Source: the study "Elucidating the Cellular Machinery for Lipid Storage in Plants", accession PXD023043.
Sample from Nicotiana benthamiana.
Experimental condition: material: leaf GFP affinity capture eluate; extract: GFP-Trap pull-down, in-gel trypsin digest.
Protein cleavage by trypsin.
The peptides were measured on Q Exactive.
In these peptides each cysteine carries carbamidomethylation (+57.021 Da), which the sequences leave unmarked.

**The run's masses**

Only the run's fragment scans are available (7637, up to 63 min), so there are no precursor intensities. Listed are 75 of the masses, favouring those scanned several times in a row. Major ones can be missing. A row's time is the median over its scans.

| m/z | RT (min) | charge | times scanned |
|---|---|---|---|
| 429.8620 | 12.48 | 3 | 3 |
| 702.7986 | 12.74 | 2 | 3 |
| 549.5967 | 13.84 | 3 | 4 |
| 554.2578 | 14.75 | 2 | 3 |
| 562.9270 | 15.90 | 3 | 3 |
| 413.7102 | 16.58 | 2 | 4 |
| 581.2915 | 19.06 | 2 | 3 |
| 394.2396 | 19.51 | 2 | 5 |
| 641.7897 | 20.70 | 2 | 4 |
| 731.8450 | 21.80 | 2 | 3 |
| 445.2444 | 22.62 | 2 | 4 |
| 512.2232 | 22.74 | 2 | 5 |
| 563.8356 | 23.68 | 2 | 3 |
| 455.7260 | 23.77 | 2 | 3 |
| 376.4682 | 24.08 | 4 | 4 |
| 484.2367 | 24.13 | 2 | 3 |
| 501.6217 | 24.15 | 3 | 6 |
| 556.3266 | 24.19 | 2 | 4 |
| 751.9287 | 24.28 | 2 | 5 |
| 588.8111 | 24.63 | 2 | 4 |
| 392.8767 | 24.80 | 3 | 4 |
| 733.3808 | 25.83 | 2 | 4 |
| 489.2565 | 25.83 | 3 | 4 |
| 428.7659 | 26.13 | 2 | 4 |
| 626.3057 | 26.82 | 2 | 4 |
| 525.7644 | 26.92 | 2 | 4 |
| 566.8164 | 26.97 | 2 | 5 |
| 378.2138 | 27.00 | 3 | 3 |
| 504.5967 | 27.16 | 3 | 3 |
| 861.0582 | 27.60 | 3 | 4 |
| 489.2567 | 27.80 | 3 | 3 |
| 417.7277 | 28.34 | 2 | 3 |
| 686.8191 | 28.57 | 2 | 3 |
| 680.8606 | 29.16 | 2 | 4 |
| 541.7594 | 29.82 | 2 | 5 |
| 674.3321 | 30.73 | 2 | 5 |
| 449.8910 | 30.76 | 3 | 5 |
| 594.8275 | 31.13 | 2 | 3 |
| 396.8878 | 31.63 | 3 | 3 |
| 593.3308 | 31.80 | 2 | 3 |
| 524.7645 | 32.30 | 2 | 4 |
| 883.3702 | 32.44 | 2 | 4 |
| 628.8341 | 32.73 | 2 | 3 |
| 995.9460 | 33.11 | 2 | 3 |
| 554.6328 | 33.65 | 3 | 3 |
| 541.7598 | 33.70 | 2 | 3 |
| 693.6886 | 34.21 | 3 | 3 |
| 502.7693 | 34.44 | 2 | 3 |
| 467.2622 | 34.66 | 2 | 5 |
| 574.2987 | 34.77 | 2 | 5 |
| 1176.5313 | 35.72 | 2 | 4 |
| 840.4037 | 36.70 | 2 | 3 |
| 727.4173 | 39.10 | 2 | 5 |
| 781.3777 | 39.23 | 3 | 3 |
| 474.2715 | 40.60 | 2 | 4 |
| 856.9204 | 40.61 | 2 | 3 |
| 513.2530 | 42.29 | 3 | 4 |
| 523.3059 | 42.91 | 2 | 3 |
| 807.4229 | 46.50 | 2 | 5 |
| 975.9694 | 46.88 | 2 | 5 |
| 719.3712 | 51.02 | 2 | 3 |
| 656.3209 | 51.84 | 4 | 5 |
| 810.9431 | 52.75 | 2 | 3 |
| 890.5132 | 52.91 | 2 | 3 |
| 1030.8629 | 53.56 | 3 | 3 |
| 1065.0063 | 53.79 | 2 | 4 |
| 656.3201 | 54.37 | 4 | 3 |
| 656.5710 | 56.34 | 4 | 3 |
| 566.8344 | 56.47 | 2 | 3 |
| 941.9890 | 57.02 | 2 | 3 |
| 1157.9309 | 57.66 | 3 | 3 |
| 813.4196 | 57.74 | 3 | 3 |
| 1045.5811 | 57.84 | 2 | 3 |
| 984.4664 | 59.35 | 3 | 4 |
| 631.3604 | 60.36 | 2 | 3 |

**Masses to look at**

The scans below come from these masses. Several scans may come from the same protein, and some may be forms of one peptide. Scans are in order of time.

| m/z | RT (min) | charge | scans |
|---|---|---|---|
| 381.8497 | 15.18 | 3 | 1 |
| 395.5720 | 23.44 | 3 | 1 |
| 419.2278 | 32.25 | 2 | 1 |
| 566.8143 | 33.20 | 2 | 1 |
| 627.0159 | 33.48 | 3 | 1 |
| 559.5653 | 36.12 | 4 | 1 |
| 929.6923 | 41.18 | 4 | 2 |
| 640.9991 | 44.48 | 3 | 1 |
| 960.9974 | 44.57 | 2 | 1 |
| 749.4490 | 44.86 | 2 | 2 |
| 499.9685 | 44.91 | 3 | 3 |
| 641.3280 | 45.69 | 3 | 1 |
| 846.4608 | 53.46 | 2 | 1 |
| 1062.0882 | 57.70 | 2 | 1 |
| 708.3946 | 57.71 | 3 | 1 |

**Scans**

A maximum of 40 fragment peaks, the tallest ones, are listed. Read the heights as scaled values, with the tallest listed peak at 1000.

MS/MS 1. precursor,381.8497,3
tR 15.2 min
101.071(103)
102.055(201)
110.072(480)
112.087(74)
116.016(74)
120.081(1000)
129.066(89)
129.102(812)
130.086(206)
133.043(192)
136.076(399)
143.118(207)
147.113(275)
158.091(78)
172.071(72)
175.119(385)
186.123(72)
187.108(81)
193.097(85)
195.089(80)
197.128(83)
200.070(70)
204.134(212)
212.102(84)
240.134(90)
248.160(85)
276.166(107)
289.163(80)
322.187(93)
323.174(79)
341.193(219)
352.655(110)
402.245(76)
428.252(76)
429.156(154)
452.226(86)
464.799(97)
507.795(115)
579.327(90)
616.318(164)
Likeliest peptide: CPNGVFQHGK [very high]
Protein: Proteinase inhibitor (U3MY90, Nicotiana benthamiana)
Fragment annotation: imm Q at 101.071, imm H at 110.072, imm F at 120.081, y1-H2O at 129.102, y1-NH3 at 130.086, a1 at 133.043, y1 at 147.113, int(NG) at 172.071, y2-H2O at 186.123, y2-NH3 at 187.108, int(HG) at 195.089, y2 at 204.134, int(PN) at 212.102, y3 at 341.193, b4 at 429.156, y4-NH3 at 452.226, y5 at 616.318

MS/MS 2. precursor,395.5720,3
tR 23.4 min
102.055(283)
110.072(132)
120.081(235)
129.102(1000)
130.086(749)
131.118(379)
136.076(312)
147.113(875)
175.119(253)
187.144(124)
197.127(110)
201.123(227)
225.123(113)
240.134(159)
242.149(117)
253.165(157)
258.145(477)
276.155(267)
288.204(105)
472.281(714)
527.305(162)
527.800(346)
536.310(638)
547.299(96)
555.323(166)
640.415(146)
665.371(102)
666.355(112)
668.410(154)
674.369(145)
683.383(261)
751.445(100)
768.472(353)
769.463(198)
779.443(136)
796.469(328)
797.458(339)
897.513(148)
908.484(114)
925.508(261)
Likeliest peptide: IQLRPTSIEK [very high]
Protein: mannose-1-phosphate guanylyltransferase (LOC104244055, A0A1U7Y6U4, Nicotiana sylvestris)
Fragment annotation: imm E at 102.055, y1-H2O at 129.102, y1-NH3 at 130.086, y1 at 147.113, int(SI) at 201.123, b2-NH3 at 225.123, b2 at 242.149, y2-H2O at 258.145, y2 at 276.155, y8 2+ at 472.281, y9-H2O 2+ at 527.305, y9-NH3 2+ at 527.800, y9 2+ at 536.310, y6 at 674.369, a7 at 768.472, b7-NH3 at 779.443, b7 at 796.469

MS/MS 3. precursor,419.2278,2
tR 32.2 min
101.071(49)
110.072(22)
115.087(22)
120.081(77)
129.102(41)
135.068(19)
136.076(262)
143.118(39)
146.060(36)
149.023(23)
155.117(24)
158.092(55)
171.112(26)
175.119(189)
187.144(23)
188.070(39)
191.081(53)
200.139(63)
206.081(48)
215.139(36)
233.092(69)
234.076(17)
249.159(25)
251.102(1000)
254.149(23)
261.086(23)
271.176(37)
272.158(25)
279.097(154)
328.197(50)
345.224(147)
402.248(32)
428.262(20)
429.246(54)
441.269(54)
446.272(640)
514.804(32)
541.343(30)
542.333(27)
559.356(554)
Likeliest peptide: DYITGLR [very high]
Protein: mannose-1-phosphate guanylyltransferase (LOC104244055, A0A1U7Y6U4, Nicotiana sylvestris)
Fragment annotation: imm Y at 136.076, int(GL-CO) at 143.118, y1-NH3 at 158.092, int(GL) at 171.112, y1 at 175.119, int(IT-CO) at 187.144, int(IT) at 215.139, a2 at 251.102, b2-H2O at 261.086, y2-NH3 at 271.176, b2 at 279.097, y3-NH3 at 328.197, y3 at 345.224, y4-H2O at 428.262, y4-NH3 at 429.246, y4 at 446.272, y5-H2O at 541.343, y5-NH3 at 542.333, y5 at 559.356

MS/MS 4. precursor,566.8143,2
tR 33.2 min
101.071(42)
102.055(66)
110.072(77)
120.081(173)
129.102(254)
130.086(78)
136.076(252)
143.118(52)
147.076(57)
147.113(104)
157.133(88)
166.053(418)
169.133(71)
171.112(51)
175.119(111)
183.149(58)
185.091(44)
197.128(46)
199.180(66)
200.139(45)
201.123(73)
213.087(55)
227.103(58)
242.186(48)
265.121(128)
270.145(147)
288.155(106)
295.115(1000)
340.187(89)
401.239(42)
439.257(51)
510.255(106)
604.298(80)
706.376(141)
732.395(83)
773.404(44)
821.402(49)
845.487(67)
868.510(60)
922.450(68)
Likeliest peptide: SSILKPEIVM(ox) [high]
Protein: mannose-1-phosphate guanylyltransferase (LOC104244055, A0A1U7Y6U4, Nicotiana sylvestris)
Fragment annotation: imm E at 102.055, a2 at 147.076, y1 at 166.053, y2-CH4SO at 201.123, y2 at 265.121, b3-H2O at 270.145, b3 at 288.155, int(PEI) at 340.187, b4 at 401.239, int(PEIV) at 439.257, y5 at 604.298, y6 at 732.395, y7 at 845.487, b8 at 868.510

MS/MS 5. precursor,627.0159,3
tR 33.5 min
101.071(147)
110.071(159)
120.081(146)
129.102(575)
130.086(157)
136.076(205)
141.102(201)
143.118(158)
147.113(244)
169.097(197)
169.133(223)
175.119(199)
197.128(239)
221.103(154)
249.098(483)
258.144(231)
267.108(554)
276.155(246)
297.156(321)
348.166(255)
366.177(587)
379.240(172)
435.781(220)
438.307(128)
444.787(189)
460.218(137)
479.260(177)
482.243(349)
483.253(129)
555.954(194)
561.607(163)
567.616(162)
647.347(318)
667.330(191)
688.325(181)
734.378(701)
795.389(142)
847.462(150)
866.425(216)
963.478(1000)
Likeliest peptide: EHVIKPVIPAQYLDEK [very high]
Protein: S-adenosylmethionine synthase (NbSAMS1a, A0A0F7R532, Nicotiana benthamiana)
Fragment annotation: imm Q at 101.071, imm H at 110.071, y1-H2O at 129.102, y1-NH3 at 130.086, imm Y at 136.076, int(PA-CO) at 141.102, y1 at 147.113, int(PA) at 169.097, int(PV-CO) at 169.133, int(PV) at 197.128, b2-H2O at 249.098, y2-H2O at 258.144, b2 at 267.108, y2 at 276.155, int(PAQ) at 297.156, b3-H2O at 348.166, b3 at 366.177, int(VIKP) at 438.307, int(PAQY) at 460.218, b4 at 479.260, y8 2+ at 482.243, y5 at 667.330, int(PAQYLD) at 688.325, y6 at 795.389, y7 at 866.425, y8 at 963.478

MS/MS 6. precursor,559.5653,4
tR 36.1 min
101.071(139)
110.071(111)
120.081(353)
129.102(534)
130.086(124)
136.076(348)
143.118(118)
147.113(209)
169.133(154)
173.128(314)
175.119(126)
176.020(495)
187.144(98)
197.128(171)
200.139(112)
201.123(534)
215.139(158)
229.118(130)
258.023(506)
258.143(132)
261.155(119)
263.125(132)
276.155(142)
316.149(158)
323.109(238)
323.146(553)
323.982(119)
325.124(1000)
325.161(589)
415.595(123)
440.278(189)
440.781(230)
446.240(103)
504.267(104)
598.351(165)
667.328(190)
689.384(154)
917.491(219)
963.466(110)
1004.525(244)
Relative to scan 5, this peptide measures about 356.21 Da heavier. The peaks in common include scan 5's y1, y2 and y5.
Likeliest peptide: DLKEHVIKPVIPAQYLDEK [high]
Protein: S-adenosylmethionine synthase (NbSAMS1a, A0A0F7R532, Nicotiana benthamiana)
Fragment annotation: imm Q at 101.071, imm H at 110.071, y1-H2O at 129.102, y1-NH3 at 130.086, imm Y at 136.076, y1 at 147.113, a2 at 201.123, b2 at 229.118, y2-H2O at 258.143, y2 at 276.155, y5-H2O 2+ at 325.161, y4 at 504.267, y5 at 667.328

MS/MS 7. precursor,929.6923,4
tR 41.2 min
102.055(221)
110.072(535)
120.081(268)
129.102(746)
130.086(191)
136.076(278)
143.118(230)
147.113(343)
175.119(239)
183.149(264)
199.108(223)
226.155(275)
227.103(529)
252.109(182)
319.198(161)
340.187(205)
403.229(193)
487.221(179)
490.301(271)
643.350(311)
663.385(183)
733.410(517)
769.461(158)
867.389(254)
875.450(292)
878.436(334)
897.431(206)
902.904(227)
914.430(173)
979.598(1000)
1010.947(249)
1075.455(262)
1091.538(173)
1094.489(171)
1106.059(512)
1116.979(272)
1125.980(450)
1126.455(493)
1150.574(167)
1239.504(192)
Likeliest peptide: KPEEIGAGDQGHM(ox)FGYATDETPELM(ox)PLTHVLATK [high]
Protein: S-adenosylmethionine synthase (NbSAMS1a, A0A0F7R532, Nicotiana benthamiana)
Fragment annotation: imm E at 102.055, imm H at 110.072, imm F at 120.081, y1-H2O at 129.102, y1-NH3 at 130.086, imm Y at 136.076, y1 at 147.113, int(TP) at 199.108, b2 at 226.155, int(PE) at 227.103, y3 at 319.198, int(PEL) at 340.187, int(PELM(ox)) at 487.221, y9 2+ at 490.301, y13 2+ at 733.410, y7 at 769.461, b16 2+ at 867.389, b9 at 897.431, b17 2+ at 902.904, y9 at 979.598, b19 2+ at 1010.947, b20 2+ at 1075.455, b21-H2O 2+ at 1116.979, b21 2+ at 1125.980

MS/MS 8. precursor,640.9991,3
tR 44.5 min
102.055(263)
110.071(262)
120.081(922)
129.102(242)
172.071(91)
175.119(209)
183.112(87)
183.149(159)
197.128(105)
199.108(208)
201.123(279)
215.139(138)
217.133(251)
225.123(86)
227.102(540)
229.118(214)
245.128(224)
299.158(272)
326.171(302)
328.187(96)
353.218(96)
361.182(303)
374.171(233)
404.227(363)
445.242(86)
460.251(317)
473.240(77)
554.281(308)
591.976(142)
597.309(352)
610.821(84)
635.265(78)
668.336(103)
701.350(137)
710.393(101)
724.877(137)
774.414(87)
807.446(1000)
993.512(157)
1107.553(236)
Likeliest peptide: FPEVLDINGEPLHVGER [very high]
Protein: Proteinase inhibitor (U3MY90, Nicotiana benthamiana)
Fragment annotation: imm E at 102.055, imm H at 110.071, imm F at 120.081, int(NG) at 172.071, y1 at 175.119, int(PE-CO) at 199.108, int(EV-CO) at 201.123, a2 at 217.133, int(PE) at 227.102, int(EV) at 229.118, b2 at 245.128, y5 2+ at 299.158, int(PEV) at 326.171, int(VLD) at 328.187, y3 at 361.182, b3 at 374.171, y7 2+ at 404.227, a4 at 445.242, y4 at 460.251, b4 at 473.240, y10 2+ at 554.281, y16 3+ at 591.976, y5 at 597.309, y11 2+ at 610.821, y12 2+ at 668.336, b6 at 701.350, y6 at 710.393, y13 2+ at 724.877, y14 2+ at 774.414, y7 at 807.446, y9 at 993.512, y10 at 1107.553

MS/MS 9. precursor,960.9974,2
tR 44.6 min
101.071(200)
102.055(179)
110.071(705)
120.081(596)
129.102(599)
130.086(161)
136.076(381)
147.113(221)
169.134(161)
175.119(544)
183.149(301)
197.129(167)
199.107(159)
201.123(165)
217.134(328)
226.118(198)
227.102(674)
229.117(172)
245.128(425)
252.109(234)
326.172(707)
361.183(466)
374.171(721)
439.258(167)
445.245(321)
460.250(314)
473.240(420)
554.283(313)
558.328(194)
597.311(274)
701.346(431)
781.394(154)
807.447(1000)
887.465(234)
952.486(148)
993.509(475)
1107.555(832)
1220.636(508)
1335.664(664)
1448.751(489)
Same neutral mass as scan 8, at another charge and at about the same time. Recurring here: scan 8's y1, y3, y4, y5, y7, y9, y10 and y10 2+.
Likeliest peptide: FPEVLDINGEPLHVGER [very high]
Protein: Proteinase inhibitor (U3MY90, Nicotiana benthamiana)
Fragment annotation: imm E at 102.055, imm H at 110.071, imm F at 120.081, y1 at 175.119, int(PE-CO) at 199.107, int(EV-CO) at 201.123, a2 at 217.134, int(PE) at 227.102, int(EV) at 229.117, b2 at 245.128, int(PEV) at 326.172, y3 at 361.183, b3 at 374.171, int(PEVL) at 439.258, a4 at 445.245, y4 at 460.250, b4 at 473.240, y10 2+ at 554.283, y5 at 597.311, b6 at 701.346, y7 at 807.447, y16 2+ at 887.465, precursor-NH3 2+ at 952.486, y9 at 993.509, y10 at 1107.555, y11 at 1220.636, y12 at 1335.664, y13 at 1448.751

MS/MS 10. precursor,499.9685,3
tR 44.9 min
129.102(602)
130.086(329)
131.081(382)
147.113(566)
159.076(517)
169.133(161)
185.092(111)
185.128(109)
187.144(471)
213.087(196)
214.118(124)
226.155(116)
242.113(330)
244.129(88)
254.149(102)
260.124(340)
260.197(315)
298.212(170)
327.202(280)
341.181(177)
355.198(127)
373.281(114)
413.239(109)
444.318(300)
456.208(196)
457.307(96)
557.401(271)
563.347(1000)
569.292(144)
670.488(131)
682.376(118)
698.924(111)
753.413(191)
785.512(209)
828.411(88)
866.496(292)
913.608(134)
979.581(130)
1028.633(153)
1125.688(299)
Likeliest peptide: TGTIPDKDILALIK [very high]
Protein: S-adenosylmethionine synthase (NbSAMS1a, A0A0F7R532, Nicotiana benthamiana)
Fragment annotation: y1-H2O at 129.102, y1-NH3 at 130.086, a2 at 131.081, y1 at 147.113, b2 at 159.076, int(PD-CO) at 185.092, int(LA) at 185.128, y3 2+ at 187.144, int(PD) at 213.087, b3-H2O at 242.113, int(DK) at 244.129, b3 at 260.124, y2 at 260.197, int(ILA) at 298.212, int(PDK) at 341.181, b4-H2O at 355.198, y3 at 373.281, int(DILA) at 413.239, y4 at 444.318, int(PDKD) at 456.208, y8 2+ at 457.307, y5 at 557.401, y10 2+ at 563.347, int(PDKDI) at 569.292, y6 at 670.488, int(PDKDIL) at 682.376, y13 2+ at 698.924, y7 at 785.512, b8 at 828.411, y8 at 913.608, y9 at 1028.633, y10 at 1125.688

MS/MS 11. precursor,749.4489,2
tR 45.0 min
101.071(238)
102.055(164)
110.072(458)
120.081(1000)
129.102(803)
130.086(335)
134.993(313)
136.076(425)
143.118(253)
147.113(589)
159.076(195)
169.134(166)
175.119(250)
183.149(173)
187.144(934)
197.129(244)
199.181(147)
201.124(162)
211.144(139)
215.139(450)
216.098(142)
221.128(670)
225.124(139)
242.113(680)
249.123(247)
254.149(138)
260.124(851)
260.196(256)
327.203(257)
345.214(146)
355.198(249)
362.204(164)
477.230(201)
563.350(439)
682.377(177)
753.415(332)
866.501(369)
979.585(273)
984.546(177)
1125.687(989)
The same neutral mass as scan 10, in a different charge state and at about the same time. Recurring here: scan 10's b2, b3, y1, y2, y10 and y10 2+.
Likeliest peptide: TGTIPDKDILALIK [high]
Protein: S-adenosylmethionine synthase (NbSAMS1a, A0A0F7R532, Nicotiana benthamiana)
Fragment annotation: y1-H2O at 129.102, y1-NH3 at 130.086, y1 at 147.113, b2 at 159.076, b3-H2O at 242.113, b3 at 260.124, y2 at 260.196, b4-H2O at 355.198, y10 2+ at 563.350, int(PDKDIL) at 682.377, y10 at 1125.687

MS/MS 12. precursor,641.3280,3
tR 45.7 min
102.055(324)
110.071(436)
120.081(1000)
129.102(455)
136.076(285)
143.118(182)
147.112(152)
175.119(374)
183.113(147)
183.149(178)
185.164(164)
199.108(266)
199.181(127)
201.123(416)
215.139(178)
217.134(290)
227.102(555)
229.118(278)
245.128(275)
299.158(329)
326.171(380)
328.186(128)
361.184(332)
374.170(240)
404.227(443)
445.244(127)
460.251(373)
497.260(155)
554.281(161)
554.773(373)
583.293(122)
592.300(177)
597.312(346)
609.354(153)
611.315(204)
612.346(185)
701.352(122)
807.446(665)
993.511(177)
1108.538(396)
Relative to scan 9, the neutral mass is about 0.98 Da heavier. The peaks in common include scan 9's b3, b6, y1, y3, y4, y5, y7 and y9. Moved by the same mass, divided by the ion's charge: that scan's y10 to 1108.538, y10 2+ to 554.773.
Likeliest peptide: FPEVLDIN(deam)GEPLHVGER [very high]
Protein: Proteinase inhibitor (U3MY90, Nicotiana benthamiana)
Fragment annotation: imm E at 102.055, imm H at 110.071, imm F at 120.081, y1 at 175.119, int(PE-CO) at 199.108, int(EV-CO) at 201.123, a2 at 217.134, int(PE) at 227.102, int(EV) at 229.118, b2 at 245.128, y5 2+ at 299.158, int(PEV) at 326.171, int(VLD) at 328.186, y3 at 361.184, b3 at 374.170, y7 2+ at 404.227, y4 at 460.251, y9 2+ at 497.260, int(PEVLD) at 554.281, y10 2+ at 554.773, y16 3+ at 592.300, y5 at 597.312, y11 2+ at 611.315, b6 at 701.352, y7 at 807.446, y9 at 993.511, y10 at 1108.538

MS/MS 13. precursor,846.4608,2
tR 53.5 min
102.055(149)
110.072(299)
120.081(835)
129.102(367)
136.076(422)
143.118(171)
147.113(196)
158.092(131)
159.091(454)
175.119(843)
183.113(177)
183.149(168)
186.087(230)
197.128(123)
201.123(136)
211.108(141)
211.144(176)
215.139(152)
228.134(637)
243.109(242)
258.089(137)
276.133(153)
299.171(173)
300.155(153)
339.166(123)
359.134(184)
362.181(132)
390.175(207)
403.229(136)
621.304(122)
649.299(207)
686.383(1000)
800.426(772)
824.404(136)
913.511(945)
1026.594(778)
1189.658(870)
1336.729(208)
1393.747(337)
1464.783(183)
Likeliest peptide: INAGFYLLNPSVLDR [very high]
Protein: a variant or close relative of mannose-1-phosphate guanylyltransferase (LOC104244055, A0A1U7Y6U4, Nicotiana sylvestris)
Fragment annotation: imm F at 120.081, imm Y at 136.076, y1-NH3 at 158.092, y1 at 175.119, int(NA) at 186.087, b2-NH3 at 211.108, b2 at 228.134, int(NAG) at 243.109, int(AGF) at 276.133, b3 at 299.171, b4-NH3 at 339.166, int(NAGF) at 390.175, y3 at 403.229, b6-NH3 at 649.299, y6 at 686.383, y7 at 800.426, y8 at 913.511, y9 at 1026.594, y10 at 1189.658, y11 at 1336.729, y12 at 1393.747, y13 at 1464.783

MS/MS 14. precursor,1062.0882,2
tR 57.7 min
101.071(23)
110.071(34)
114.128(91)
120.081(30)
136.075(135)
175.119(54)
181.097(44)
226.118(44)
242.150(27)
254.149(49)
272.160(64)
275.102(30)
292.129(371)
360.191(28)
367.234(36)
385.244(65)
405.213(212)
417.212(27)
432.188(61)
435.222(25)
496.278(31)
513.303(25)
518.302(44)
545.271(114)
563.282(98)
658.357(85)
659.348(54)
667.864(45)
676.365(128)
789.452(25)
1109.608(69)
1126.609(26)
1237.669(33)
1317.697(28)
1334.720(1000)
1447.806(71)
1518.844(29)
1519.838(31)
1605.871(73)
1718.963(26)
Likeliest peptide: YQIISAIPGAGGGGVFLTFVR [high]
Protein: Proteinase inhibitor (U3MY90, Nicotiana benthamiana)
Fragment annotation: imm Q at 101.071, imm F at 120.081, imm Y at 136.075, y1 at 175.119, int(PGA) at 226.118, int(QI) at 242.150, int(ISA-H2O) at 254.149, int(ISA) at 272.160, b2-NH3 at 275.102, b2 at 292.129, int(IISA) at 385.244, b3 at 405.213, b4 at 518.302, b6-H2O at 658.357, y14 2+ at 667.864, b6 at 676.365, b7 at 789.452, y11 at 1109.608, y13 at 1237.669, y14-NH3 at 1317.697, y14 at 1334.720, y15 at 1447.806, y16 at 1518.844, y16 isotope at 1519.838, y17 at 1605.871, y18 at 1718.963

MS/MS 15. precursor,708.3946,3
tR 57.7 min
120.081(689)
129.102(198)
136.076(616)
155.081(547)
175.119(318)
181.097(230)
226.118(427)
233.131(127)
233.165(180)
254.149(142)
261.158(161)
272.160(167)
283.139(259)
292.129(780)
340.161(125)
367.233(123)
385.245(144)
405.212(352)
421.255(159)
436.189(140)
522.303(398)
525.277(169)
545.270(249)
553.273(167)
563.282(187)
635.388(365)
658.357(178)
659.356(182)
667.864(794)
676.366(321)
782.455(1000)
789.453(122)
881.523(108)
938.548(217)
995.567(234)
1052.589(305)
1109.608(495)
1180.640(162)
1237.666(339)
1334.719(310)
The same neutral mass as scan 14, at another charge and at about the same time. The peaks in common include scan 14's b3, b6, b7, y1, y11, y13, y14 and y14 2+.
Likeliest peptide: YQIISAIPGAGGGGVFLTFVR [very high]
Protein: Proteinase inhibitor (U3MY90, Nicotiana benthamiana)
Fragment annotation: imm F at 120.081, imm Y at 136.076, int(PG) at 155.081, y1 at 175.119, int(PGA) at 226.118, int(FL-CO) at 233.165, int(ISA-H2O) at 254.149, int(FL) at 261.158, int(ISA) at 272.160, int(PGAG) at 283.139, b2 at 292.129, int(PGAGG) at 340.161, int(IISA) at 385.245, b3 at 405.212, y3 at 421.255, y4 at 522.303, y5 at 635.388, b6-H2O at 658.357, y14-NH3 2+ at 659.356, y14 2+ at 667.864, b6 at 676.366, y6 at 782.455, b7 at 789.453, y7 at 881.523, y8 at 938.548, y9 at 995.567, y10 at 1052.589, y11 at 1109.608, y12 at 1180.640, y13 at 1237.666, y14 at 1334.719

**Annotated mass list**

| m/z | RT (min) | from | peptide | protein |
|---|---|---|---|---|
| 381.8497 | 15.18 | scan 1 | CPNGVFQHGK | Proteinase inhibitor (U3MY90) |
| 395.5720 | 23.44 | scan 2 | IQLRPTSIEK | mannose-1-phosphate guanylyltransferase (A0A1U7Y6U4) |
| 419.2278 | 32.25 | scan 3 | DYITGLR | mannose-1-phosphate guanylyltransferase (A0A1U7Y6U4) |
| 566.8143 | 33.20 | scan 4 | SSILKPEIVM(ox) | mannose-1-phosphate guanylyltransferase (A0A1U7Y6U4) |
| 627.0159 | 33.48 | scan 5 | EHVIKPVIPAQYLDEK | NbSAMS1a |
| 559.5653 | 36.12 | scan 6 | DLKEHVIKPVIPAQYLDEK | NbSAMS1a |
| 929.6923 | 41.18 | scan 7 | KPEEIGAGDQGHM(ox)FGYATDETPELM(ox)PLTHVLATK | NbSAMS1a |
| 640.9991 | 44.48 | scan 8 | FPEVLDINGEPLHVGER | Proteinase inhibitor (U3MY90) |
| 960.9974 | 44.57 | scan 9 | FPEVLDINGEPLHVGER | Proteinase inhibitor (U3MY90) |
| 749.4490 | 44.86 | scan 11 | TGTIPDKDILALIK | NbSAMS1a |
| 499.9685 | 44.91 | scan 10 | TGTIPDKDILALIK | NbSAMS1a |
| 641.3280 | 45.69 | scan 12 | FPEVLDIN(deam)GEPLHVGER | Proteinase inhibitor (U3MY90) |
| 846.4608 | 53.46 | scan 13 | INAGFYLLNPSVLDR | a variant or close relative of mannose-1-phosphate guanylyltransferase (A0A1U7Y6U4) |
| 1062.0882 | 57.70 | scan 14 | YQIISAIPGAGGGGVFLTFVR | Proteinase inhibitor (U3MY90) |
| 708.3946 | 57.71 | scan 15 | YQIISAIPGAGGGGVFLTFVR | Proteinase inhibitor (U3MY90) |

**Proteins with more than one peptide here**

- Scans 1, 8, 9, 12, 14 and 15: 3 peptides of Proteinase inhibitor (U3MY90, Nicotiana benthamiana). These scans cover residues 43-80 and 84-93 of its 142 residues.
- Scans 2, 3, 4 and 13: 4 peptides of mannose-1-phosphate guanylyltransferase (LOC104244055, A0A1U7Y6U4, Nicotiana sylvestris) or of its close relatives.
- Scans 5, 6, 7, 10 and 11: 4 peptides of S-adenosylmethionine synthase (NbSAMS1a, A0A0F7R532, Nicotiana benthamiana). These scans cover residues 114-147, 209-227 and 325-338 of its 390 residues.